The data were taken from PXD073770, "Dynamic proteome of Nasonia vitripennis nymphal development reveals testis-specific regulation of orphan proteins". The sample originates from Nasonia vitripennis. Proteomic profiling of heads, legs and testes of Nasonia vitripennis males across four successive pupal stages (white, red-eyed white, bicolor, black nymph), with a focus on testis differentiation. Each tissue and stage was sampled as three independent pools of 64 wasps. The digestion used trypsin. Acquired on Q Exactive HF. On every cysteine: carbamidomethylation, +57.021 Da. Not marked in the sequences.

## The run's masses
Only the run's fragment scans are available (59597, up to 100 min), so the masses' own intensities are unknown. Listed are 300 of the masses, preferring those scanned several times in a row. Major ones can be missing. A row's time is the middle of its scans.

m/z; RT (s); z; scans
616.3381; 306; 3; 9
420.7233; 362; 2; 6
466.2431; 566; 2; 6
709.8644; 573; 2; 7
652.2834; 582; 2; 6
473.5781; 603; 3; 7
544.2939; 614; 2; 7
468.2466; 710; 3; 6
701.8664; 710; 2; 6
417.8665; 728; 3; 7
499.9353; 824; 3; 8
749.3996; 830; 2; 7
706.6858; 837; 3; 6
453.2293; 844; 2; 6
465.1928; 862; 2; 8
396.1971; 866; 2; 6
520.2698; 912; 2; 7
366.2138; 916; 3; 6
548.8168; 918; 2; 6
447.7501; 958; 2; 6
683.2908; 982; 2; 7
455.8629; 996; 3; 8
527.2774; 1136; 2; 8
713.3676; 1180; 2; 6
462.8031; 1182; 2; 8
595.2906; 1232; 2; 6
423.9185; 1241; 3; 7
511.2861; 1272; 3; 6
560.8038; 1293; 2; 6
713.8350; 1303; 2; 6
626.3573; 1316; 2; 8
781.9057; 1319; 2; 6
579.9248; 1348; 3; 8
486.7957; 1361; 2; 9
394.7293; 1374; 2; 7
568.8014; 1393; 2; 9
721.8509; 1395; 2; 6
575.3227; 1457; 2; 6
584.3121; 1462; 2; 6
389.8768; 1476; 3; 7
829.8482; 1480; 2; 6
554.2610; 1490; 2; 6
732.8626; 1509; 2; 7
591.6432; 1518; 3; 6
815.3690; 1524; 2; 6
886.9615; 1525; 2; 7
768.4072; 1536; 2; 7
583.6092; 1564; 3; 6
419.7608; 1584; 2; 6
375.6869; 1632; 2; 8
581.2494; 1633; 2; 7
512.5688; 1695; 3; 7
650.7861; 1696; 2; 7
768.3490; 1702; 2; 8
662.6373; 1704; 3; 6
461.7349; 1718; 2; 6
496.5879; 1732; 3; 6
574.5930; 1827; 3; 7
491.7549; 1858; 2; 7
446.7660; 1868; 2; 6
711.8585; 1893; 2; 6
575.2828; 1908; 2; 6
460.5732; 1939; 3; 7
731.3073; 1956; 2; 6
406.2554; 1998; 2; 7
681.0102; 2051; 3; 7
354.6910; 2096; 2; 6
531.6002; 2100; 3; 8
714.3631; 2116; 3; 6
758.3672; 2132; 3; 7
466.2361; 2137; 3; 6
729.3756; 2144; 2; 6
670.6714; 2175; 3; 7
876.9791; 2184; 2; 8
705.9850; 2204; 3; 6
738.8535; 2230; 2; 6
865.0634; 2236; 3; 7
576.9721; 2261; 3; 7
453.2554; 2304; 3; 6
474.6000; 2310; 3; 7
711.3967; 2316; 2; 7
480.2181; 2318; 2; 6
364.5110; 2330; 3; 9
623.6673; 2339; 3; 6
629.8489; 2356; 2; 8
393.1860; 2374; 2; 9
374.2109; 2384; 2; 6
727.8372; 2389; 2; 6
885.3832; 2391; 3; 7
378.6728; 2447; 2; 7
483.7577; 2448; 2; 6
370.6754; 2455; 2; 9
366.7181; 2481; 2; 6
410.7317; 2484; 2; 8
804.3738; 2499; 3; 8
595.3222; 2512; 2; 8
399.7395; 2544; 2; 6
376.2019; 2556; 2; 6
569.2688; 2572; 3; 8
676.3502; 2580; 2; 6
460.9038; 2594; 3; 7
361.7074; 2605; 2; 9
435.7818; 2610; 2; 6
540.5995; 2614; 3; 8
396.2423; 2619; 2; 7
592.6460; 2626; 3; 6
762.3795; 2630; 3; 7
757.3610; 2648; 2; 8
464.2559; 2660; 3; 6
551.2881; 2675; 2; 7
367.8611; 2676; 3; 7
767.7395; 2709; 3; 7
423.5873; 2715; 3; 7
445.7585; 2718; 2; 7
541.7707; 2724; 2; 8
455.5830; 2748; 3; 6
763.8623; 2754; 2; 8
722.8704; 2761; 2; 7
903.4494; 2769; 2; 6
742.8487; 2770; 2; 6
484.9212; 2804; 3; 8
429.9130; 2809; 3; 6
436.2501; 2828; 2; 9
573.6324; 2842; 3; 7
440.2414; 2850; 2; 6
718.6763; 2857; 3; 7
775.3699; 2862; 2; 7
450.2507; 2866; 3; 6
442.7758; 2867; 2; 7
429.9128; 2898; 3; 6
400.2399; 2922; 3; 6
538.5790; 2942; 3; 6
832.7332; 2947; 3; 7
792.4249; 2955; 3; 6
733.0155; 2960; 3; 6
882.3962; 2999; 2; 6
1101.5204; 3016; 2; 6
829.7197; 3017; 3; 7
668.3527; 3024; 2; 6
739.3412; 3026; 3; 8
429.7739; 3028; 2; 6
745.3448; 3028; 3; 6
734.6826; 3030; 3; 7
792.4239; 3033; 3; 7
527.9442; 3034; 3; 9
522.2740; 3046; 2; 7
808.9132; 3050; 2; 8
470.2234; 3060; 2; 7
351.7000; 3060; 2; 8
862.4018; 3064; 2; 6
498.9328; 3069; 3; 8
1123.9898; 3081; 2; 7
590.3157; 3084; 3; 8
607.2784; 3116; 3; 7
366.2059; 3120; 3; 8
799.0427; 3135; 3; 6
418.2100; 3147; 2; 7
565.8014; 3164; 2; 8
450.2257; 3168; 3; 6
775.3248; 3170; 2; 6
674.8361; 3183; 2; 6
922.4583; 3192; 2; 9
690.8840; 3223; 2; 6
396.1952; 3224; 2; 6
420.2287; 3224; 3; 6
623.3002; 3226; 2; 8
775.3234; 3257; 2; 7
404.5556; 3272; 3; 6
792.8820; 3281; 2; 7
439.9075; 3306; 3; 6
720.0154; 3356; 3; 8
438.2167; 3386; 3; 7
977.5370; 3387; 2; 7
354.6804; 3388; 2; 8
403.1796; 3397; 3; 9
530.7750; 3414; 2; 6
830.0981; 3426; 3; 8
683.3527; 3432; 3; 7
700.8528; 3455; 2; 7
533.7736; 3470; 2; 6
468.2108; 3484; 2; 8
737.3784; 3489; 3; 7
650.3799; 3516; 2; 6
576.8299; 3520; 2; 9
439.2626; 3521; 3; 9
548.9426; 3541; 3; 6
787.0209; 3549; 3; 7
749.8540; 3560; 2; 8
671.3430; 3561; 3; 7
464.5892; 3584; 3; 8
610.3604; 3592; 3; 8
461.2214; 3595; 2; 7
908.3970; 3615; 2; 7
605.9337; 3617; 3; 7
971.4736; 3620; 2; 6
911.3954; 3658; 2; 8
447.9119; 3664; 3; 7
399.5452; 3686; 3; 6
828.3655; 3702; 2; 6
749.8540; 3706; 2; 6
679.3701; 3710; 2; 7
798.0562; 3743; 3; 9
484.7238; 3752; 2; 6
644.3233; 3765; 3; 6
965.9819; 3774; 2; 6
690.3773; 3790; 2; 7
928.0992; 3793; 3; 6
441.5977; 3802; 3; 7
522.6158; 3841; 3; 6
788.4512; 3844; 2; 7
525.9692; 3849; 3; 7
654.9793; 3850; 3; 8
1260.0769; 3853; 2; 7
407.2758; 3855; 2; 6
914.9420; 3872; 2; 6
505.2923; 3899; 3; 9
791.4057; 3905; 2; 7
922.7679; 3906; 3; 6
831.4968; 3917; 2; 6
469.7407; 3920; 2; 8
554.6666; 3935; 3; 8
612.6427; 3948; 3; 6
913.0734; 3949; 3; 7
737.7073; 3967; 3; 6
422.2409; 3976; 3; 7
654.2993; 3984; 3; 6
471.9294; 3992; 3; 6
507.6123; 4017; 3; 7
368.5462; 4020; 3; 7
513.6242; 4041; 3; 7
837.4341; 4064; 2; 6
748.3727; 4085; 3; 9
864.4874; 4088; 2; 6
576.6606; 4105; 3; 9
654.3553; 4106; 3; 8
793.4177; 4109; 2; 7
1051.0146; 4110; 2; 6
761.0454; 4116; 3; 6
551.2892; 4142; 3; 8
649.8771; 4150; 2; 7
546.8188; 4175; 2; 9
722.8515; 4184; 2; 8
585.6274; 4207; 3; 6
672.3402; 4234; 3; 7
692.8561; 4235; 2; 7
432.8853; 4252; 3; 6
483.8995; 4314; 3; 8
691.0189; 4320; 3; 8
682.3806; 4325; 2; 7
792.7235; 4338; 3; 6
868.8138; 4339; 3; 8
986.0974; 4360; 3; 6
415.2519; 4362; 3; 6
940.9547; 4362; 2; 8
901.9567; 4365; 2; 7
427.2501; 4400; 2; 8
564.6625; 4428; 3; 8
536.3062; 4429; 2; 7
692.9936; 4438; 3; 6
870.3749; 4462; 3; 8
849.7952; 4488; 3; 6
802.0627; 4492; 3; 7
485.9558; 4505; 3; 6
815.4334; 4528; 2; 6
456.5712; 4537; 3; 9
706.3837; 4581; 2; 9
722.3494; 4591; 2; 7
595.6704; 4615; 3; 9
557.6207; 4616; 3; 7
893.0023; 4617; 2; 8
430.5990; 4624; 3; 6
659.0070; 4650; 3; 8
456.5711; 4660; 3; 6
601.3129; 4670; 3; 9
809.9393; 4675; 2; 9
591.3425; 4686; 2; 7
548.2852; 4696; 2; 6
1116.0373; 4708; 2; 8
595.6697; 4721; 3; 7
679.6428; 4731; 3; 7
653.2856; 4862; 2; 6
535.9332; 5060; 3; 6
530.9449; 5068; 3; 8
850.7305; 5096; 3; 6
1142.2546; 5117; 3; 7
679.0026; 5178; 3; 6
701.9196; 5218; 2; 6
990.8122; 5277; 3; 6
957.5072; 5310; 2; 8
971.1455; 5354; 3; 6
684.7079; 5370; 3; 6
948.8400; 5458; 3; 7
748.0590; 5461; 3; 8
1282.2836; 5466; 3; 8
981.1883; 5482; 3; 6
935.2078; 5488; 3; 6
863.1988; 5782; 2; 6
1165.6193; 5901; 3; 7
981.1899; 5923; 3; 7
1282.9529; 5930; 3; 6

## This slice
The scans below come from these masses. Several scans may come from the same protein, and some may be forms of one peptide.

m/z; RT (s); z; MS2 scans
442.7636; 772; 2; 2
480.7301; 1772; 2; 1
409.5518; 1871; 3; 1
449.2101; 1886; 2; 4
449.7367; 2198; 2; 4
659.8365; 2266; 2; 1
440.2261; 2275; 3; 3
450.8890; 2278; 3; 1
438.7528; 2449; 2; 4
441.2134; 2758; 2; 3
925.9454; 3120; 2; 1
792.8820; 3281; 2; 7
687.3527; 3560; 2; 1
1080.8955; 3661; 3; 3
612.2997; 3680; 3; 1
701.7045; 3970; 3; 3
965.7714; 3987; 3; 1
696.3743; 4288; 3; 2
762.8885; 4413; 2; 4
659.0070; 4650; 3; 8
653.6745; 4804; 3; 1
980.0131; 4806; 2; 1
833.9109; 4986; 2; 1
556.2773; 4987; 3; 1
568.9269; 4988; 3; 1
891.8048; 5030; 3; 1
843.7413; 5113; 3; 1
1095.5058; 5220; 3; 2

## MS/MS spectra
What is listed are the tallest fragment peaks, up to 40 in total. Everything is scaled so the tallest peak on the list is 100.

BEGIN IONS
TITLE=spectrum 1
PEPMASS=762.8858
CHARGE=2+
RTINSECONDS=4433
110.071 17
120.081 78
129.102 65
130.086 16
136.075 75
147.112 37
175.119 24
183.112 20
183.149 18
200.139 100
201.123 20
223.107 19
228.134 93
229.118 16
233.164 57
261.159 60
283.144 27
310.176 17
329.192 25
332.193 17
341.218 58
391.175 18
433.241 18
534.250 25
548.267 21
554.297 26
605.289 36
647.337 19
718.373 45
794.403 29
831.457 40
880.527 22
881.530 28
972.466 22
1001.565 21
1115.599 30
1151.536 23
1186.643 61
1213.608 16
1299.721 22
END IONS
Fragment annotation:
imm(F): 120.081
y1-H2O: 129.102
y1-NH3: 130.086
y1: 147.112
a2: 233.164
b2: 261.159
y5: 433.241
y6: 548.267
y7: 647.337
y8: 794.403
y11: 1151.536
Suggested sequence: LFINNEFVDAASGK
Confidence: very high
From: Aldehyde dehydrogenase domain-containing protein (A0A7M7QWC3)

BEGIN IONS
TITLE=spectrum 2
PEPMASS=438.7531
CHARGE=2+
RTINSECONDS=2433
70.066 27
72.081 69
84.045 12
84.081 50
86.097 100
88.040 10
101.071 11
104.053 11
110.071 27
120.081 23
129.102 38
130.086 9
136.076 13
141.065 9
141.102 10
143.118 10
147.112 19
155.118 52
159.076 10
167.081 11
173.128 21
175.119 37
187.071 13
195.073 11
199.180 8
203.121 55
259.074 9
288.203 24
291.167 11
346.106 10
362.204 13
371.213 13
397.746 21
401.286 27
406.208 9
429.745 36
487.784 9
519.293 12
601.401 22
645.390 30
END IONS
Fragment annotation:
imm(V): 72.081
imm(K-NH3): 84.081
imm(L/I): 86.097
imm(M): 104.053
y1-H2O: 129.102
y1-NH3: 130.086
y1: 147.112
a2: 203.121
y3: 291.167
y4: 362.204
precursor-NH3 2+: 429.745
y7: 645.390
Suggested sequence: VMGLIASGK picked at isotope +1
Confidence: moderate
From: Aldehyde dehydrogenase domain-containing protein (A0A7M7QWC3), if the peptide is right

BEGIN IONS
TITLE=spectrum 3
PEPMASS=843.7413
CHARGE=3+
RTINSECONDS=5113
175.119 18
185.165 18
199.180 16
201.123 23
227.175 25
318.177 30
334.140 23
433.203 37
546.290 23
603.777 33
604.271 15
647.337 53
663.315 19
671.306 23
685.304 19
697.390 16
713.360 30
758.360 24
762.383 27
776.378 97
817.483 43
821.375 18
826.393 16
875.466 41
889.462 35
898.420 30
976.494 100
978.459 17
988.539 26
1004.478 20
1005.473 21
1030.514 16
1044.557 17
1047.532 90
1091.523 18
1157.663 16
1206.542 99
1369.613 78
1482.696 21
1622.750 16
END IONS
Fragment annotation:
int SI: 201.123
y3: 318.177
b3: 334.140
y4: 433.203
y5: 546.290
b10 2+: 603.777
y6: 647.337
b11 2+: 685.304
y7-H2O: 758.360
y7: 776.378
y8: 889.462
y9: 976.494
y10-NH3: 1030.514
y10: 1047.532
b9: 1091.523
b10: 1206.542
b11: 1369.613
b12: 1482.696
b14-H2O: 1622.750
Suggested sequence: FADLMERDIDYLASIETLDNGK
Confidence: very high
From: Aldehyde dehydrogenase domain-containing protein (A0A7M7QWC3)

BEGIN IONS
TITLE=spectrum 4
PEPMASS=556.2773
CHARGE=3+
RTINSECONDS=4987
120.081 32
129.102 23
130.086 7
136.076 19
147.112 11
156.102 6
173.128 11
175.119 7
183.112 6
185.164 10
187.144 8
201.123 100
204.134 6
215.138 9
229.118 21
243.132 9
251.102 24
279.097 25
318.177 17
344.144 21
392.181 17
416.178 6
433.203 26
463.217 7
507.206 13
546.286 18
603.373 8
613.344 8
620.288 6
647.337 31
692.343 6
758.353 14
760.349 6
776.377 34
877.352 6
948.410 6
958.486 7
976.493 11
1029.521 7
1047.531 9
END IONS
Relative to scan 3, this peptide measures about 862.39 Da lighter. Shared peaks include scan 3's y3, y4, y5, y6, y7, y9 and y10. Shifted by that mass: scan 3's b10 to 344.144 (b3 here).
Fragment annotation:
y1-H2O: 129.102
y1-NH3: 130.086
imm(Y): 136.076
y1: 147.112
int TL-CO: 187.144
a2: 201.123
y2: 204.134
int TL: 215.138
b2: 229.118
int IE: 243.132
int DY-CO: 251.102
int DY: 279.097
y3: 318.177
b3: 344.144
int IDY: 392.181
y4-NH3: 416.178
y4: 433.203
int DYLA: 463.217
b4: 507.206
y5: 546.286
b5: 620.288
y6: 647.337
b7-H2O: 760.349
y7: 776.377
y9-H2O: 958.486
y9: 976.493
y10-H2O: 1029.521
y10: 1047.531
Suggested sequence: DIDYLASIETLDNGK
Confidence: very high
From: Aldehyde dehydrogenase domain-containing protein (A0A7M7QWC3)

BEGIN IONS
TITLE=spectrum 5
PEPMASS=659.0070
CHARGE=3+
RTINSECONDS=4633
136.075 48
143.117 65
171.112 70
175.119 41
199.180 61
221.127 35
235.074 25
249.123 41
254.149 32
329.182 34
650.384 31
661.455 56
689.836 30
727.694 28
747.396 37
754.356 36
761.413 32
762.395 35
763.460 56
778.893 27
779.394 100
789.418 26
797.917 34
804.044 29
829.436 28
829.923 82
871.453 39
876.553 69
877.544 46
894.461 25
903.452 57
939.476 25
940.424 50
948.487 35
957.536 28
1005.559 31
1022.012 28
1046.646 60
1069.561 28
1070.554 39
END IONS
Fragment annotation:
a2: 143.117
b2: 171.112
y1: 175.119
y7: 762.395
y15 2+: 778.893
y16 2+: 829.436
y10-CH4SO: 1005.559
y10: 1069.561
Suggested sequence: VAFTGSTEIGHLIM[+15.9949]QAAGR
Confidence: high
From: Aldehyde dehydrogenase domain-containing protein (A0A7M7QWC3)

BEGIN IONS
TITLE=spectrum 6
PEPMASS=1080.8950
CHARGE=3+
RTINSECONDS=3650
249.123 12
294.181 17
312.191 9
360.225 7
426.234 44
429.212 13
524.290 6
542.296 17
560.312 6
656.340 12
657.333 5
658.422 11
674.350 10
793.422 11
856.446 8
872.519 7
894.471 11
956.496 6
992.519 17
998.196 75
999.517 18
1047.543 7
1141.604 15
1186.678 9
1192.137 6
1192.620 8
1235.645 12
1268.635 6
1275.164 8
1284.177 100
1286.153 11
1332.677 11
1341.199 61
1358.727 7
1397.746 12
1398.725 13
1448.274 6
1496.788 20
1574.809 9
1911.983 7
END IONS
Fragment annotation:
b2: 249.123
int PTI-H2O: 294.181
int PTI: 312.191
y4: 360.225
int PTIN: 426.234
b4-H2O: 429.212
b5-H2O: 542.296
b5: 560.312
b6-H2O: 656.340
b6-NH3: 657.333
y7: 658.422
b6: 674.350
y9: 872.519
y19 2+: 956.496
y30 3+: 998.196
y23 2+: 1141.604
y12: 1186.678
y24 2+: 1192.137
y25 2+: 1235.645
y26-H2O 2+: 1275.164
y26 2+: 1284.177
y27-NH3 2+: 1332.677
y27 2+: 1341.199
y14: 1358.727
y28 2+: 1397.746
y29 2+: 1448.274
y30 2+: 1496.788
y16: 1574.809
y19: 1911.983
Suggested sequence: TFPTINPSTGTVITHVSEGDKADVDKAVAAAK
Confidence: high
From: Aldehyde dehydrogenase domain-containing protein (A0A7M7QWC3)

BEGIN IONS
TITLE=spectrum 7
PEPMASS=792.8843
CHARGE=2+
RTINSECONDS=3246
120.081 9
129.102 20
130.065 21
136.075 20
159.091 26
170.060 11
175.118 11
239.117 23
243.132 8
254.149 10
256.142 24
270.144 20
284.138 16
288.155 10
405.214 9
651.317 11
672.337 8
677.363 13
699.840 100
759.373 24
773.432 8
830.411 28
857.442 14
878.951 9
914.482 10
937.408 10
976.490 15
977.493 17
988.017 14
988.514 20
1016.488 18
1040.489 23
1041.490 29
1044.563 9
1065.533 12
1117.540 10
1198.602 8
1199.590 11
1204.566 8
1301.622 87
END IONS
Fragment annotation:
imm(W): 159.091
y1: 175.118
a2: 256.142
b2: 284.138
y13 2+: 651.317
y7: 672.337
y14 2+: 699.840
y8: 759.373
y9: 830.411
y10: 1016.488
y11: 1117.540
y12: 1204.566
y13: 1301.622
Suggested sequence: WPPSTWASSGGAQPR
Confidence: very high
From: RRM domain-containing protein (A0A7M7QTA2)

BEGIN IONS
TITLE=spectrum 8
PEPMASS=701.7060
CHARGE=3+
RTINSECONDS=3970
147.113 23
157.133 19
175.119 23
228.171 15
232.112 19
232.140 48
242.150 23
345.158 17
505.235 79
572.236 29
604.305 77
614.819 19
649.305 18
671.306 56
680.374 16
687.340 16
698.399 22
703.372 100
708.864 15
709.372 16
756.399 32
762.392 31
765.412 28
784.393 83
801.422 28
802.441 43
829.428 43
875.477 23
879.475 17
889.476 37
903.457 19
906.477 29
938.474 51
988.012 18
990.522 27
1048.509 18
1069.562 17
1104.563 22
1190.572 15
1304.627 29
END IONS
Compared with scan 5, this peptide measures about 128.10 Da heavier. Recurring here: that scan's y1, y7 and y10.
Fragment annotation:
y1: 175.119
b2: 228.171
y2: 232.140
b12 2+: 614.819
y6: 649.305
precursor-CH4SO 3+: 680.374
y7-CH4SO: 698.399
y7: 762.392
b15 2+: 801.422
y8: 875.477
b9-H2O: 903.457
y18-CH4SO 2+: 906.477
y18 2+: 938.474
y19 2+: 988.012
y10: 1069.562
Suggested sequence: KVAFTGSTEIGHLIM[+15.9949]QAAGR
Confidence: very high
From: Aldehyde dehydrogenase domain-containing protein (A0A7M7QWC3)

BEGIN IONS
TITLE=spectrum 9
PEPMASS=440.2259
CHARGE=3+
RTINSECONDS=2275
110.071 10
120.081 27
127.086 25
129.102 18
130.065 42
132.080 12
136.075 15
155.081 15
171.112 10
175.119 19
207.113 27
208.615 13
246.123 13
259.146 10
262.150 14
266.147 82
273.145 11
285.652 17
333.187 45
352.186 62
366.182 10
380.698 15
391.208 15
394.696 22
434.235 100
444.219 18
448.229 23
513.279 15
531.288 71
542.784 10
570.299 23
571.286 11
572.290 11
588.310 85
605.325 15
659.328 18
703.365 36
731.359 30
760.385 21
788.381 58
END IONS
Fragment annotation:
imm(F): 120.081
int GP-CO: 127.086
int GP: 155.081
y1: 175.119
a2: 207.113
y4-H2O 2+: 208.615
y2: 262.150
y5 2+: 266.147
b5 2+: 273.145
y6-H2O 2+: 285.652
y3: 333.187
b6 2+: 366.182
b3: 391.208
b7 2+: 394.696
y4: 434.235
b4: 448.229
y5-H2O: 513.279
y5: 531.288
y10 2+: 542.784
y6-H2O: 570.299
y6-NH3: 571.286
y6: 588.310
a6: 703.365
b6: 731.359
a7: 760.385
b7: 788.381
Suggested sequence: SFRGPWGPTASR
Confidence: very high
From: RRM domain-containing protein (A0A7M7QTA2)

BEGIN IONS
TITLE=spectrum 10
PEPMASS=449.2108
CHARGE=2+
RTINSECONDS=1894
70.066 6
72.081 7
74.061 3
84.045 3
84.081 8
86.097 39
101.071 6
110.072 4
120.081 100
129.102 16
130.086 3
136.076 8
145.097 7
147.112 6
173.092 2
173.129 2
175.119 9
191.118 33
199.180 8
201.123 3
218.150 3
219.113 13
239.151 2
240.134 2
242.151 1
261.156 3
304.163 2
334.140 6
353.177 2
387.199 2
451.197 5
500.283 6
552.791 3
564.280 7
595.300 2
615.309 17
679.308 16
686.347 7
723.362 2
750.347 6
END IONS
Fragment annotation:
imm(E-H2O): 84.045
imm(L/I): 86.097
imm(F): 120.081
y1: 175.119
a2: 191.118
b2: 219.113
y2: 304.163
b3: 334.140
y3-CH4SO: 387.199
y3: 451.197
y4-CH4SO: 500.283
y4: 564.280
y5-CH4SO: 615.309
y5: 679.308
y6-CH4SO: 686.347
y6: 750.347
Suggested sequence: FADLM[+15.9949]ER
Confidence: very high
From: Aldehyde dehydrogenase domain-containing protein (A0A7M7QWC3)

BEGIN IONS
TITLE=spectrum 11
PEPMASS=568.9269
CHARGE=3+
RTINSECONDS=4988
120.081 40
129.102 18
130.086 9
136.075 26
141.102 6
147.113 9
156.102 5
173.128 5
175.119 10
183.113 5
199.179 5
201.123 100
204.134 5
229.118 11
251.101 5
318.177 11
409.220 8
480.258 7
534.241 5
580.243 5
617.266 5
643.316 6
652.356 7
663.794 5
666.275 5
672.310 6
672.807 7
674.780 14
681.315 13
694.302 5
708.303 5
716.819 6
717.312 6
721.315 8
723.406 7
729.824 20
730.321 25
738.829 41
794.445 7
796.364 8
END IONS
Fragment annotation:
y1-H2O: 129.102
y1-NH3: 130.086
imm(Y): 136.075
y1: 147.113
a2: 201.123
y2: 204.134
b2: 229.118
y3: 318.177
y10-H2O 2+: 534.241
y12-H2O 2+: 672.310
y12-NH3 2+: 672.807
y12 2+: 681.315
y13-H2O 2+: 729.824
y13-NH3 2+: 730.321
y13 2+: 738.829
Suggested sequence: DIDYLASIETLDNGK with a calcium ion in place of two protons (+37.947 Da) (unlocalised)
Confidence: low
From: Aldehyde dehydrogenase domain-containing protein (A0A7M7QWC3), if the peptide is right

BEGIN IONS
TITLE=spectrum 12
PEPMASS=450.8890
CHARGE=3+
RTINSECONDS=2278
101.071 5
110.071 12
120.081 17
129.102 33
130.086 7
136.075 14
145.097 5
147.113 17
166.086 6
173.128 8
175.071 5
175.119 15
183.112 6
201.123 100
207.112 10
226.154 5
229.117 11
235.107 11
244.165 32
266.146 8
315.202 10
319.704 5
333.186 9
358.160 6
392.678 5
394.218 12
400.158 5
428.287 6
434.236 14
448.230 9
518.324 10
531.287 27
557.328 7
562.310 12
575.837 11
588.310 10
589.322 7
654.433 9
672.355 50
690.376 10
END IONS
Relative to scan 9, the neutral mass is about 31.99 Da heavier. Shared peaks include scan 9's b4, y1, y3, y4, y5, y5 2+ and y6.
Fragment annotation:
imm(F): 120.081
y1: 175.119
a2: 207.112
b2: 235.107
y5 2+: 266.146
y3: 333.186
y4: 434.236
b4: 448.230
y5: 531.287
y6: 588.310
Suggested sequence: SFRGPW[+31.9898]GPTASR
Confidence: high
From: RRM domain-containing protein (A0A7M7QTA2)

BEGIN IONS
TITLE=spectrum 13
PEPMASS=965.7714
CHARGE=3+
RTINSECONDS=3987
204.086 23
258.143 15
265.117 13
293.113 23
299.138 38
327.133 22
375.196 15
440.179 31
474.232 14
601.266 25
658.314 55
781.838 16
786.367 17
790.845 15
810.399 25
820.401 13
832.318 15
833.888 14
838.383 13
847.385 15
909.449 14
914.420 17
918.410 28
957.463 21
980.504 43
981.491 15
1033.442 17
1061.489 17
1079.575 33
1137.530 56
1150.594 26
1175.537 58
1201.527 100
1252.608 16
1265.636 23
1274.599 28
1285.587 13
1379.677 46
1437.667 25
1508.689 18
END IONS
Fragment annotation:
a2: 299.138
b2: 327.133
y11 2+: 601.266
b13-H2O 2+: 781.838
b13 2+: 790.845
b14-H2O 2+: 838.383
b14 2+: 847.385
y8: 918.410
y9: 1033.442
y11-CH4SO: 1137.530
y11: 1201.527
Suggested sequence: YYAGWCDKIHGQTIPADGGFFSM[+15.9949]TR picked at isotope +1
Confidence: low
From: Aldehyde dehydrogenase domain-containing protein (A0A7M7QWC3), if the peptide is right

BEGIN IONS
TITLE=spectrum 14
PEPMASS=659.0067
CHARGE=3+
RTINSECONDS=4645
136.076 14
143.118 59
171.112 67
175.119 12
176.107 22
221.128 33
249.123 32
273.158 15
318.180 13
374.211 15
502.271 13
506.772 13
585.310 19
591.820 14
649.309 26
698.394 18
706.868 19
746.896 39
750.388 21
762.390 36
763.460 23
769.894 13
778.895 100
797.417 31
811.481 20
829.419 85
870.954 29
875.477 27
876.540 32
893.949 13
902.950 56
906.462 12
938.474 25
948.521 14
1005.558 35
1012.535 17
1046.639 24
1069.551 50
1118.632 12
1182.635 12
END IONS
Same precursor as scan 5 and at about the same time. Shared peaks include that scan's b2, y1, y7, y10, y15 2+ and y16 2+.
Fragment annotation:
a2: 143.118
b2: 171.112
y1: 175.119
int FT-CO: 221.128
int FT: 249.123
b3: 318.180
y4: 374.211
y5: 502.271
y9 2+: 506.772
y6-CH4SO: 585.310
y11 2+: 591.820
y6: 649.309
y7-CH4SO: 698.394
y13 2+: 706.868
y15-CH4SO 2+: 746.896
y14 2+: 750.388
y7: 762.390
y15-H2O 2+: 769.894
y15 2+: 778.895
y16-CH4SO 2+: 797.417
y8-CH4SO: 811.481
y16 2+: 829.419
y17-CH4SO 2+: 870.954
y8: 875.477
y17-H2O 2+: 893.949
y17 2+: 902.950
b9: 906.462
y18 2+: 938.474
y10-CH4SO: 1005.558
y9: 1012.535
y10: 1069.551
y11: 1182.635
Suggested sequence: VAFTGSTEIGHLIM[+15.9949]QAAGR
Confidence: very high
From: Aldehyde dehydrogenase domain-containing protein (A0A7M7QWC3)

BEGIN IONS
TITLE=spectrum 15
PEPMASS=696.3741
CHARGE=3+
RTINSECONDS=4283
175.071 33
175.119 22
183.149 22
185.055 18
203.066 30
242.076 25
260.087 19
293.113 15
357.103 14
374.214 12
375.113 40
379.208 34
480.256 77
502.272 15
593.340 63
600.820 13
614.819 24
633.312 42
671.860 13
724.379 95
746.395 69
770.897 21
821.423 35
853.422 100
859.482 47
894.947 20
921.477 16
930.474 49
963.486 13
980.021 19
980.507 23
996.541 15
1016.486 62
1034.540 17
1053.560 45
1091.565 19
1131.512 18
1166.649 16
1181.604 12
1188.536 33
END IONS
Compared with scan 8, the neutral mass is about 16.00 Da lighter. Shared peaks include that scan's b12 2+ and y1. Shifted by that mass, divided by the ion's charge: scan 8's y6 to 633.312, y7 to 746.395, y8 to 859.482, y10 to 1053.560, y18 2+ to 930.474.
Fragment annotation:
y1: 175.119
y4: 374.214
y5: 502.272
b12 2+: 614.819
y6: 633.312
y7: 746.395
y15 2+: 770.897
y16 2+: 821.423
y8: 859.482
y17 2+: 894.947
b9: 921.477
y18 2+: 930.474
y19 2+: 980.021
y9: 996.541
b10: 1034.540
y10: 1053.560
b11: 1091.565
y11: 1166.649
Suggested sequence: KVAFTGSTEIGHLIMQAAGR
Confidence: very high
From: Aldehyde dehydrogenase domain-containing protein (A0A7M7QWC3)
Apparently also in the isolation window: DSGDYEMITGFR, charge 2, m/z 695.80; its peaks: b2 203.066, b3 260.087, b4 375.113, y3 379.208, y4 480.256, y5 593.340, y6 724.379, y7 853.422, y8 1016.486, y9 1131.512, y10 1188.536

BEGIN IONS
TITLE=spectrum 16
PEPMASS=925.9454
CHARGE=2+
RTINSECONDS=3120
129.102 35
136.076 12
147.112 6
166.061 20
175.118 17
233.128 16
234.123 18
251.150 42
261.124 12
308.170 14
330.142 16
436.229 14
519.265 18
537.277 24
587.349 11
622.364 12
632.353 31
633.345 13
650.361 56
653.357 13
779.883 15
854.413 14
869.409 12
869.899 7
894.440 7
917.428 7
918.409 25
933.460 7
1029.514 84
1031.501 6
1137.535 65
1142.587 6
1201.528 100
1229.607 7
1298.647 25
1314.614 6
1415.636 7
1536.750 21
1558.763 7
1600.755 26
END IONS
Fragment annotation:
y1: 175.118
b2: 251.150
b3: 308.170
b4: 436.229
b5-H2O: 519.265
b5: 537.277
a6: 622.364
b6-H2O: 632.353
b6: 650.361
y8-CH4SO: 854.413
y16 2+: 869.409
precursor-NH3 2+: 917.428
y8: 918.409
b11-H2O: 1029.514
y11-CH4SO: 1137.535
y11: 1201.528
y12: 1314.614
y15-CH4SO: 1536.750
y15: 1600.755
Suggested sequence: IHGQTIPADGGFFSM[+15.9949]TR
Confidence: very high
From: Aldehyde dehydrogenase domain-containing protein (A0A7M7QWC3)

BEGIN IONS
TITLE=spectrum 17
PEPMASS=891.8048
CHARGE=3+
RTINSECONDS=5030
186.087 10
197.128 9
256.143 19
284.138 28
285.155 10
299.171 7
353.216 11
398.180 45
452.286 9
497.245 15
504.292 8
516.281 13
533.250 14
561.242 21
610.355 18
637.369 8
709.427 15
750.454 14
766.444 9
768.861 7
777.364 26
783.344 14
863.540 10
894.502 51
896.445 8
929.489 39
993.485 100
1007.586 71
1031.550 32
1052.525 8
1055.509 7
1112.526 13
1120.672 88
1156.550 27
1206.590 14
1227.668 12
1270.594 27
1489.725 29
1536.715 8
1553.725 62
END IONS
Fragment annotation:
int GQ: 186.087
int PV: 197.128
b5 2+: 256.143
int PW: 284.138
int VGQ: 285.155
int GQI: 299.171
int PVGV: 353.216
int PWN: 398.180
int QIIP: 452.286
y8 2+: 497.245
b10 2+: 504.292
int PWNY: 561.242
b6: 610.355
b7: 709.427
b8: 766.444
y12-NH3 2+: 768.861
y12 2+: 777.364
y6: 783.344
b9: 894.502
y7: 896.445
y8-CH4SO: 929.489
y8: 993.485
b10: 1007.586
b11: 1120.672
y9: 1156.550
y10-CH4SO: 1206.590
y10: 1270.594
y12-CH4SO: 1489.725
y12-NH3: 1536.715
y12: 1553.725
Suggested sequence: KEPVGVVGQIIPWNYPIMM[+15.9949]TAWK
Confidence: moderate
Other contenders: KEPVGVVGQIIPWNYPIM[+15.9949]MTAWK [very low]
Same sequence; the site is what is uncertain.
From: Aldehyde dehydrogenase domain-containing protein (A0A7M7QWC3)

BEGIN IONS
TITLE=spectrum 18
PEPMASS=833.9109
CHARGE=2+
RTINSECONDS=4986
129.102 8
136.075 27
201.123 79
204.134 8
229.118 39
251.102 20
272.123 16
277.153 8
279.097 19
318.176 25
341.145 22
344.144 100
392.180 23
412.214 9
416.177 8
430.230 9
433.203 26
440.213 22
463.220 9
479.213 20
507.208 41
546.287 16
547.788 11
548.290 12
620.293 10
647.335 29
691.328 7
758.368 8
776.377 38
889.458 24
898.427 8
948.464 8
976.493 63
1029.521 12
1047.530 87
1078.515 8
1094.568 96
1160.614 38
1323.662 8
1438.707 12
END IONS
Same neutral mass as scan 4, in a different charge state and at about the same time. Recurring here: scan 4's y2, y3, y4, y5, y6, y7, y9 and y10.
Fragment annotation:
y1-H2O: 129.102
imm(Y): 136.075
a2: 201.123
y2: 204.134
b2: 229.118
int DY-CO: 251.102
int YL: 277.153
int DY: 279.097
y3: 318.176
b3: 344.144
int IDY: 392.180
y4-NH3: 416.177
y4: 433.203
int DYLA: 463.220
a4: 479.213
b4: 507.208
y5: 546.287
b5: 620.293
y6: 647.335
b6: 691.328
y7-H2O: 758.368
y7: 776.377
y8: 889.458
y9: 976.493
y10-H2O: 1029.521
y10: 1047.530
y11: 1160.614
y13: 1438.707
Suggested sequence: DIDYLASIETLDNGK
Confidence: very high
From: Aldehyde dehydrogenase domain-containing protein (A0A7M7QWC3)

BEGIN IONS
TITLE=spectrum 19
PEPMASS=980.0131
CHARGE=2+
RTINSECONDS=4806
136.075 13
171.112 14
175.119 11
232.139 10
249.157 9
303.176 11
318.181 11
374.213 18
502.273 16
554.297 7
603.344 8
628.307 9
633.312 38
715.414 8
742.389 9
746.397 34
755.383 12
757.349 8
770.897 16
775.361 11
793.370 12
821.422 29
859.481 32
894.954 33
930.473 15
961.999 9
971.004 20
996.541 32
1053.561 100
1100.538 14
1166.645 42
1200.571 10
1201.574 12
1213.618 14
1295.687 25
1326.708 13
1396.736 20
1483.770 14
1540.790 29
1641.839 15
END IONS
Against scan 14, this peptide measures about 15.99 Da lighter. Shared peaks include scan 14's b2, b3, y1, y4 and y5. Shifted by that mass: scan 14's y6 to 633.312, y7 to 746.397, y8 to 859.481, y9 to 996.541, y10 to 1053.561.
Fragment annotation:
b2: 171.112
y1: 175.119
y2: 232.139
y3: 303.176
b3: 318.181
y4: 374.213
y5: 502.273
y6: 633.312
y14 2+: 742.389
y7: 746.397
y15 2+: 770.897
b8-H2O: 775.361
b8: 793.370
y16 2+: 821.422
y8: 859.481
y17 2+: 894.954
y18 2+: 930.473
precursor-H2O 2+: 971.004
y9: 996.541
y10: 1053.561
b11: 1100.538
y11: 1166.645
b12: 1213.618
y12: 1295.687
b13: 1326.708
y13: 1396.736
y14: 1483.770
y15: 1540.790
y16: 1641.839
Suggested sequence: VAFTGSTEIGHLIMQAAGR
Confidence: very high
From: Aldehyde dehydrogenase domain-containing protein (A0A7M7QWC3)

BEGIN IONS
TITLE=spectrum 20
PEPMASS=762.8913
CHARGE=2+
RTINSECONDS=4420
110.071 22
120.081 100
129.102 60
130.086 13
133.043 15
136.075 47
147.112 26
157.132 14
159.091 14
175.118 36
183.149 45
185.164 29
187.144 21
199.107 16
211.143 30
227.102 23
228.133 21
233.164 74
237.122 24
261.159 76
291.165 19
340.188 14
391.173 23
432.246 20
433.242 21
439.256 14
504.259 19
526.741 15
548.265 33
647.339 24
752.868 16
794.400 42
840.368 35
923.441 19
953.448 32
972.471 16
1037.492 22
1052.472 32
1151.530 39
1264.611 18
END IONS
The same precursor as scan 1 and at about the same time. The peaks in common include that scan's b2, y1, y5, y6, y7, y8 and y11.
Fragment annotation:
imm(F): 120.081
y1-H2O: 129.102
y1-NH3: 130.086
y1: 147.112
int IN: 228.133
a2: 233.164
b2: 261.159
y3: 291.165
y5: 433.242
y6: 548.265
y7: 647.339
y8: 794.400
y9: 923.441
y10: 1037.492
y11: 1151.530
y12: 1264.611
Suggested sequence: LFINNEFVDAASGK
Confidence: very high
From: Aldehyde dehydrogenase domain-containing protein (A0A7M7QWC3)

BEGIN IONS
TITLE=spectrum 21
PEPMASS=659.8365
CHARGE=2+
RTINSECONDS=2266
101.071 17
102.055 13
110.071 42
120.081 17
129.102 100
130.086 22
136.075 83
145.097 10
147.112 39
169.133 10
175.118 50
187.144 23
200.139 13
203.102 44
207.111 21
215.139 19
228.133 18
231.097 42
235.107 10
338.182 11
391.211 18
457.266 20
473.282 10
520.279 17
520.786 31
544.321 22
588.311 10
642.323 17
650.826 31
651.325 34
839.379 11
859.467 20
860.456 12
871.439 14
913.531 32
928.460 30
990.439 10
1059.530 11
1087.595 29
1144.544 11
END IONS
The same neutral mass as scan 9, in a different charge state and at about the same time. The peaks in common include scan 9's b3, y1 and y6.
Fragment annotation:
imm(F): 120.081
y1: 175.118
a2: 207.111
b2: 235.107
b3: 391.211
y6: 588.311
precursor-H2O 2+: 650.826
precursor-NH3 2+: 651.325
y8: 871.439
y9: 928.460
b11: 1144.544
Suggested sequence: SFRGPWGPTASR
Confidence: high
From: RRM domain-containing protein (A0A7M7QTA2)

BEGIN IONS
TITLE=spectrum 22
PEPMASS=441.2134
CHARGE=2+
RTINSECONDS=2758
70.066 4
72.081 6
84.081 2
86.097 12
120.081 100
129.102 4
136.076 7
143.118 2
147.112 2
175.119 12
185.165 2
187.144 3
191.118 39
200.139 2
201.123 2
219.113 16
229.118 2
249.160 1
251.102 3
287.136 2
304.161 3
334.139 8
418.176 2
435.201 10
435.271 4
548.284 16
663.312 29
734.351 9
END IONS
Compared with scan 10, this peptide measures about 15.99 Da lighter. The peaks in common include that scan's b2, b3, y1 and y2. Moved by the same mass: that scan's y3 to 435.201, y4 to 548.284, y5 to 663.312, y6 to 734.351.
Fragment annotation:
imm(L/I): 86.097
imm(F): 120.081
y1: 175.119
a2: 191.118
int DL-CO: 201.123
b2: 219.113
int DL: 229.118
y2-NH3: 287.136
y2: 304.161
b3: 334.139
y3-NH3: 418.176
y3: 435.201
y4: 548.284
y5: 663.312
y6: 734.351
Suggested sequence: FADLMER
Confidence: very high
From: Aldehyde dehydrogenase domain-containing protein (A0A7M7QWC3)

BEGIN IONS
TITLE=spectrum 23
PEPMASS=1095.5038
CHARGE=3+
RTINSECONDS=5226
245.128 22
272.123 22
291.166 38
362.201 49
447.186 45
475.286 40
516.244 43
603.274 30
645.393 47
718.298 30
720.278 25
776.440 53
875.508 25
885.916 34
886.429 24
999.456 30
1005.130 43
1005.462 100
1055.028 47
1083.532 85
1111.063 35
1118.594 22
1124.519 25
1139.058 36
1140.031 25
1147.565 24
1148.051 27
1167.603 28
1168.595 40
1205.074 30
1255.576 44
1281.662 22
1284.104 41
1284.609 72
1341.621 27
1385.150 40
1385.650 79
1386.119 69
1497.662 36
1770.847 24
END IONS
Fragment annotation:
int PF: 245.128
b3: 272.123
y3: 291.166
y4: 362.201
int DPFS: 447.186
y5: 475.286
b5: 516.244
b6: 603.274
y7: 645.393
b7: 718.298
y8: 776.440
y9: 875.508
y16 2+: 885.916
y28 3+: 1005.130
y28 3+ M+1: 1005.462
y19 2+: 1055.028
y20 2+: 1083.532
y21-NH3 2+: 1139.058
y21 2+: 1147.565
y22 2+: 1205.074
y23 2+: 1255.576
y12: 1281.662
y24 2+: 1284.104
y24 2+ M+1: 1284.609
y25 2+: 1341.621
y26 2+: 1385.150
y26 2+ M+1: 1385.650
b28 2+: 1497.662
y16: 1770.847
Suggested sequence: VGDPFSDGTDQGPQIDQDMYDKVMGLIASGK
Confidence: very high
From: Aldehyde dehydrogenase domain-containing protein (A0A7M7QWC3)

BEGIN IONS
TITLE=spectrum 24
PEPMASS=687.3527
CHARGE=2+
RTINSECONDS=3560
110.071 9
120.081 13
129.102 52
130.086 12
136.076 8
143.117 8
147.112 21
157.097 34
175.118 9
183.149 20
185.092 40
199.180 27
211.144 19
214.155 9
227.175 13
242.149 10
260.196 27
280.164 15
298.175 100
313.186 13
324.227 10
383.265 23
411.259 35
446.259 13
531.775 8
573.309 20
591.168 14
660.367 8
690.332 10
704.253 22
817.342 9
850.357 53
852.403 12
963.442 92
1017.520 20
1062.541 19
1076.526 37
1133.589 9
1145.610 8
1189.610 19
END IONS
Fragment annotation:
y1-H2O: 129.102
y1-NH3: 130.086
y1: 147.112
a2: 157.097
int PL-CO: 183.149
b2: 185.092
int LI-CO: 199.180
int PL: 211.144
int LI: 227.175
y2: 260.196
b3-H2O: 280.164
b3: 298.175
int PLI: 324.227
a4: 383.265
b4: 411.259
y4: 446.259
y6: 690.332
y7: 850.357
y8: 963.442
y9: 1076.526
y10: 1189.610
Suggested sequence: SPLIICEDADIK
Confidence: very high
From: Aldehyde dehydrogenase domain-containing protein (A0A7M7QWC3)

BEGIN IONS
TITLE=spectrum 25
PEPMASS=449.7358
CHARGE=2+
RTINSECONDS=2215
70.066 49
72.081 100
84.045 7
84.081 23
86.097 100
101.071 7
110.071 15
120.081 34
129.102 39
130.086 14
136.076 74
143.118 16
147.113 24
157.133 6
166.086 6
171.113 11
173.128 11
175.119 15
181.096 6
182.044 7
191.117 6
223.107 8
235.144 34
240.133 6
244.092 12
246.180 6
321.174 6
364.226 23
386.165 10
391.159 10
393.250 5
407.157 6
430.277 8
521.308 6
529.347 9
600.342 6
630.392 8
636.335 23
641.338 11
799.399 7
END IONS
Fragment annotation:
imm(V): 72.081
imm(Q-NH3): 84.045
imm(K-NH3): 84.081
imm(Q): 101.071
imm(F): 120.081
y1-H2O: 129.102
y1-NH3: 130.086
imm(Y): 136.076
y1: 147.113
a2: 235.144
int DQ: 244.092
y2: 246.180
int DQF: 391.159
y3: 393.250
int YDQ: 407.157
y4: 521.308
y5: 636.335
y6: 799.399
Suggested sequence: VYDQFVK
Confidence: very high
From: Aldehyde dehydrogenase domain-containing protein (A0A7M7QWC3)

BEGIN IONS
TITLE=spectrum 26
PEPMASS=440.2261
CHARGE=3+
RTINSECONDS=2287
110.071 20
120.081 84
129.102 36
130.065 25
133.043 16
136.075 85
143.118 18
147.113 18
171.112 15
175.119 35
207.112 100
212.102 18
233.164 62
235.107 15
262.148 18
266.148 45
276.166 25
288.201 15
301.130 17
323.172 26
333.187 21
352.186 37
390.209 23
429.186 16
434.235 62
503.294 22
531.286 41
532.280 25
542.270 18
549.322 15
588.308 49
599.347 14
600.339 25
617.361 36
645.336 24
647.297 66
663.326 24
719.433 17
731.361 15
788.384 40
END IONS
The same precursor as scan 9 and at about the same time. Shared peaks include that scan's b7, y1, y2, y3, y4, y5, y5 2+ and y6.
Fragment annotation:
imm(F): 120.081
y1: 175.119
a2: 207.112
b2: 235.107
y2: 262.148
y5 2+: 266.148
y3: 333.187
y4: 434.235
y5: 531.286
y6: 588.308
b6: 731.361
b7: 788.384
Suggested sequence: SFRGPWGPTASR
Confidence: very high
From: RRM domain-containing protein (A0A7M7QTA2)

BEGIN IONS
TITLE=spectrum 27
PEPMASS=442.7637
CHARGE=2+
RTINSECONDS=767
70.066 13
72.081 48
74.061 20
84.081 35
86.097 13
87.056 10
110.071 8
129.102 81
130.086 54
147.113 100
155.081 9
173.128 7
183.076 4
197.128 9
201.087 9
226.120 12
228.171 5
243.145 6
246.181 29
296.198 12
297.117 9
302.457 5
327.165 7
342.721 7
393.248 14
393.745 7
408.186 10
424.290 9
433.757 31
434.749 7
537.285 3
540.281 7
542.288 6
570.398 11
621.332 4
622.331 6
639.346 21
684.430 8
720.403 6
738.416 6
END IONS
Fragment annotation:
imm(P): 70.066
imm(V): 72.081
imm(T): 74.061
imm(K-NH3): 84.081
imm(N): 87.056
y1-H2O: 129.102
y1-NH3: 130.086
y1: 147.113
b2-H2O: 183.076
int PV: 197.128
b2: 201.087
y2-H2O: 228.171
int NK: 243.145
y2: 246.181
int PVV: 296.198
b3-H2O: 297.117
y6 2+: 342.721
y7 2+: 393.248
y4-H2O: 424.290
precursor-H2O 2+: 433.757
b5: 540.281
y5: 570.398
b6-H2O: 621.332
b6: 639.346
b7-H2O: 720.403
b7: 738.416
Suggested sequence: [+42.0106]-GTNKPVVK
Confidence: very high
From: Aldehyde dehydrogenase domain-containing protein (A0A7M7QWC3)

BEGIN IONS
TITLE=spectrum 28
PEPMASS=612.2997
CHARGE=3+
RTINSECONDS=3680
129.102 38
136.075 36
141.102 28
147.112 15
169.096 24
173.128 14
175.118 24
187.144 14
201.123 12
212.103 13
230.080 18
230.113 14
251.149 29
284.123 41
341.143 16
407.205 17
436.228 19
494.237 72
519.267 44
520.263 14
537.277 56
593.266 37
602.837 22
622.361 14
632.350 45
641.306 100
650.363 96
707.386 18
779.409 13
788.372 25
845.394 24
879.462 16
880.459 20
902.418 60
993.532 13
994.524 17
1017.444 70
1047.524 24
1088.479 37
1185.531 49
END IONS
Relative to scan 16, the neutral mass is about 16.00 Da lighter. Shared peaks include scan 16's b2, b4, b5, b6 and y1. Shifted by that mass: scan 16's y8 to 902.418, y11 to 1185.531.
Fragment annotation:
int PA-CO: 141.102
int PA: 169.096
y1: 175.118
int QT-H2O: 212.103
int QT: 230.113
b2: 251.149
int PAD: 284.123
int PADG: 341.143
y3: 407.205
b4: 436.228
y4: 494.237
b5-H2O: 519.267
b5: 537.277
y11 2+: 593.266
a6: 622.361
b6-H2O: 632.350
y5: 641.306
b6: 650.363
y6: 788.372
y7: 845.394
y8: 902.418
y9: 1017.444
b11: 1047.524
y10: 1088.479
y11: 1185.531
Suggested sequence: IHGQTIPADGGFFSMTR
Confidence: very high
From: Aldehyde dehydrogenase domain-containing protein (A0A7M7QWC3)

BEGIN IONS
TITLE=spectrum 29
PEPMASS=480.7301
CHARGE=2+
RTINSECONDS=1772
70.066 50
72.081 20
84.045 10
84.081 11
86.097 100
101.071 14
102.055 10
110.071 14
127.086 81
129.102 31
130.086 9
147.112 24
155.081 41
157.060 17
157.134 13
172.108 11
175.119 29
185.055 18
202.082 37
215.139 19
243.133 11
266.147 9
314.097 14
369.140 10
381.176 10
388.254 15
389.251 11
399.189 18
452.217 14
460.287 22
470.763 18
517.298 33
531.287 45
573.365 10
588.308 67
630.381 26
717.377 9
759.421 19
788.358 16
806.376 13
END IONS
Relative to scan 12, this peptide measures about 390.20 Da lighter. The peaks in common include scan 12's y1, y5, y5 2+ and y6.
Fragment annotation:
imm(P): 70.066
a2: 127.086
b2: 155.081
y1: 175.119
y5 2+: 266.147
y8 2+: 452.217
y5: 531.287
y6: 588.308
y7: 806.376
Suggested sequence: GPW[+31.9898]GPTASR
Confidence: high
From: RRM domain-containing protein (A0A7M7QTA2)

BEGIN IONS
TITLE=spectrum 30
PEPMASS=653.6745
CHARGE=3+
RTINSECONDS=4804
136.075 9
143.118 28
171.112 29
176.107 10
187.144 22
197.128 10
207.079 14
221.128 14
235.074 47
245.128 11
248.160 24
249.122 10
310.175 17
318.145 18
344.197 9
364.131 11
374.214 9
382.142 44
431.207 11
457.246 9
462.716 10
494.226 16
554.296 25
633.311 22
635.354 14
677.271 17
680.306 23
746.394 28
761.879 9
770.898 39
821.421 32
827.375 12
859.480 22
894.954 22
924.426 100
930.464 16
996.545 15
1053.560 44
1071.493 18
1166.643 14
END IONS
Same neutral mass as scan 19, in a different charge state and at about the same time. Shared peaks include that scan's y7, y8, y9, y10, y11, y15 2+, y16 2+ and y17 2+.
Fragment annotation:
a2: 143.118
b2: 171.112
y4: 374.214
y6: 633.311
y7: 746.394
y15 2+: 770.898
y16 2+: 821.421
y8: 859.480
y17 2+: 894.954
y9: 996.545
y10: 1053.560
y11: 1166.643
Suggested sequence: VAFTGSTEIGHLIMQAAGR
Confidence: very high
From: Aldehyde dehydrogenase domain-containing protein (A0A7M7QWC3)
Apparently also in the isolation window: M[+15.9949]SFPFWMDTK, charge 2, m/z 653.28; its peaks: b2 235.074, y2 248.160, b3 382.142, y4 494.226, y5 680.306, y6 827.375, y7 924.426, y8 1071.493

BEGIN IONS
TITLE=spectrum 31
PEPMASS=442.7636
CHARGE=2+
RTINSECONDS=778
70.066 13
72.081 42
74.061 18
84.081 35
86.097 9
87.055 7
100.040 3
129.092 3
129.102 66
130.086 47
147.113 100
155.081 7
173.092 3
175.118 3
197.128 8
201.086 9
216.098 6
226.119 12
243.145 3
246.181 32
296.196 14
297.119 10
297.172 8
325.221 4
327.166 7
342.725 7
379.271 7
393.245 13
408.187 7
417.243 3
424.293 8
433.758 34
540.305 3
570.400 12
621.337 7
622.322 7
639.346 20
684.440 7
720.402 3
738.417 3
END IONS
The same precursor as scan 27 and at about the same time. Recurring here: that scan's b2, b6, b7, y1, y2, y5, y6 2+ and y7 2+.
Fragment annotation:
imm(P): 70.066
imm(V): 72.081
imm(T): 74.061
imm(K-NH3): 84.081
imm(N): 87.055
b1: 100.040
y1-H2O: 129.102
y1-NH3: 130.086
y1: 147.113
a2: 173.092
int PV: 197.128
b2: 201.086
int TN: 216.098
int NK: 243.145
y2: 246.181
int PVV: 296.196
b3-H2O: 297.119
int KPV: 325.221
y6 2+: 342.725
y7 2+: 393.245
y4-H2O: 424.293
precursor-H2O 2+: 433.758
y5: 570.400
b6-H2O: 621.337
b6-NH3: 622.322
b6: 639.346
y6: 684.440
b7-H2O: 720.402
b7: 738.417
Suggested sequence: [+42.0106]-GTNKPVVK
Confidence: very high
From: Aldehyde dehydrogenase domain-containing protein (A0A7M7QWC3)

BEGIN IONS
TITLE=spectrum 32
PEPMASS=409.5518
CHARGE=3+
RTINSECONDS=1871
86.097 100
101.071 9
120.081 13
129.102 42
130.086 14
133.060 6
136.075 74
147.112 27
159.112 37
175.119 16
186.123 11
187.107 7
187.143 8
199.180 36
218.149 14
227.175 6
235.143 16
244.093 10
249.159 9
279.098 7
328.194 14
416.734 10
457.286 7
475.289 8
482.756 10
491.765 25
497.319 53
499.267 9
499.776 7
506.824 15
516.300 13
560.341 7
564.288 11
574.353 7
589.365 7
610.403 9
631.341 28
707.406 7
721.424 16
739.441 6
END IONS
Compared with scan 25, the neutral mass is about 328.18 Da heavier. Recurring here: that scan's y1. Moved by the same mass: scan 25's y2 to 574.353 (y5 here), y3 to 721.424 (y6 here).
Fragment annotation:
imm(Q): 101.071
imm(F): 120.081
y1-H2O: 129.102
y1-NH3: 130.086
imm(Y): 136.075
y1: 147.112
y2: 218.149
a2: 235.143
y7-NH3 2+: 416.734
y4: 475.289
y8 2+: 482.756
y9 2+: 564.288
y5: 574.353
y6: 721.424
Suggested sequence: VYDQFVKEAK
Confidence: very high
From: Aldehyde dehydrogenase domain-containing protein (A0A7M7QWC3)

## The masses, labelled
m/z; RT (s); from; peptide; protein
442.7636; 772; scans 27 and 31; [+42.0106]-GTNKPVVK; Aldehyde dehydrogenase domain-containing protein (A0A7M7QWC3)
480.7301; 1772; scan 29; GPW[+31.9898]GPTASR; RRM domain-containing protein (A0A7M7QTA2)
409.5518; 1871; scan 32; VYDQFVKEAK; Aldehyde dehydrogenase domain-containing protein (A0A7M7QWC3)
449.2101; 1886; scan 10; FADLM[+15.9949]ER; Aldehyde dehydrogenase domain-containing protein (A0A7M7QWC3)
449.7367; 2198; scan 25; VYDQFVK; Aldehyde dehydrogenase domain-containing protein (A0A7M7QWC3)
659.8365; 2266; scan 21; SFRGPWGPTASR; RRM domain-containing protein (A0A7M7QTA2)
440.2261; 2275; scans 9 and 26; SFRGPWGPTASR; RRM domain-containing protein (A0A7M7QTA2)
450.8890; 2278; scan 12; SFRGPW[+31.9898]GPTASR; RRM domain-containing protein (A0A7M7QTA2)
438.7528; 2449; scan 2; VMGLIASGK picked at isotope +1 (uncertain); Aldehyde dehydrogenase domain-containing protein (A0A7M7QWC3), if the peptide is right
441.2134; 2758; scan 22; FADLMER; Aldehyde dehydrogenase domain-containing protein (A0A7M7QWC3)
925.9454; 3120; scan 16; IHGQTIPADGGFFSM[+15.9949]TR; Aldehyde dehydrogenase domain-containing protein (A0A7M7QWC3)
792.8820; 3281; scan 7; WPPSTWASSGGAQPR; RRM domain-containing protein (A0A7M7QTA2)
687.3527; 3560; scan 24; SPLIICEDADIK; Aldehyde dehydrogenase domain-containing protein (A0A7M7QWC3)
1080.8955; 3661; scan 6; TFPTINPSTGTVITHVSEGDKADVDKAVAAAK; Aldehyde dehydrogenase domain-containing protein (A0A7M7QWC3)
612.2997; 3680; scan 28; IHGQTIPADGGFFSMTR; Aldehyde dehydrogenase domain-containing protein (A0A7M7QWC3)
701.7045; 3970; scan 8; KVAFTGSTEIGHLIM[+15.9949]QAAGR; Aldehyde dehydrogenase domain-containing protein (A0A7M7QWC3)
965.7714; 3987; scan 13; YYAGWCDKIHGQTIPADGGFFSM[+15.9949]TR picked at isotope +1 (uncertain); Aldehyde dehydrogenase domain-containing protein (A0A7M7QWC3), if the peptide is right
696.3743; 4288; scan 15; KVAFTGSTEIGHLIMQAAGR; Aldehyde dehydrogenase domain-containing protein (A0A7M7QWC3)
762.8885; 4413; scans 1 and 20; LFINNEFVDAASGK; Aldehyde dehydrogenase domain-containing protein (A0A7M7QWC3)
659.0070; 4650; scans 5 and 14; VAFTGSTEIGHLIM[+15.9949]QAAGR; Aldehyde dehydrogenase domain-containing protein (A0A7M7QWC3)
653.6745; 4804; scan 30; VAFTGSTEIGHLIMQAAGR; Aldehyde dehydrogenase domain-containing protein (A0A7M7QWC3)
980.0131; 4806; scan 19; VAFTGSTEIGHLIMQAAGR; Aldehyde dehydrogenase domain-containing protein (A0A7M7QWC3)
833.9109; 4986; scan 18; DIDYLASIETLDNGK; Aldehyde dehydrogenase domain-containing protein (A0A7M7QWC3)
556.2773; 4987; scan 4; DIDYLASIETLDNGK; Aldehyde dehydrogenase domain-containing protein (A0A7M7QWC3)
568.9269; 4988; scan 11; DIDYLASIETLDNGK with a calcium ion in place of two protons (+37.947 Da); the site is not settled (only a guess); Aldehyde dehydrogenase domain-containing protein (A0A7M7QWC3), if the peptide is right
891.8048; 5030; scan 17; KEPVGVVGQIIPWNYPIMM[+15.9949]TAWK (site uncertain); Aldehyde dehydrogenase domain-containing protein (A0A7M7QWC3)
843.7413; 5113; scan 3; FADLMERDIDYLASIETLDNGK; Aldehyde dehydrogenase domain-containing protein (A0A7M7QWC3)
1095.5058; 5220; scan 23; VGDPFSDGTDQGPQIDQDMYDKVMGLIASGK; Aldehyde dehydrogenase domain-containing protein (A0A7M7QWC3)

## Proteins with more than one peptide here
- Scans 1, 3, 4, 5, 6, 8, 10, 14, 15, 16, 17, 18, 19, 20, 22, 23, 24, 25, 27, 28, 30, 31 and 32: 14 peptides of Aldehyde dehydrogenase domain-containing protein (A0A7M7QWC3). These scans cover residues 2-9, 13-58, 82-103, 129-168, 230-249, 263-274, 304-313 and 321-351 of its 487 residues. Scans 2, 11 and 13 may belong here too.
- Scans 7, 9, 12, 21, 26 and 29: 3 peptides of RRM domain-containing protein (A0A7M7QTA2). These scans cover residues 575-601 of its 652 residues.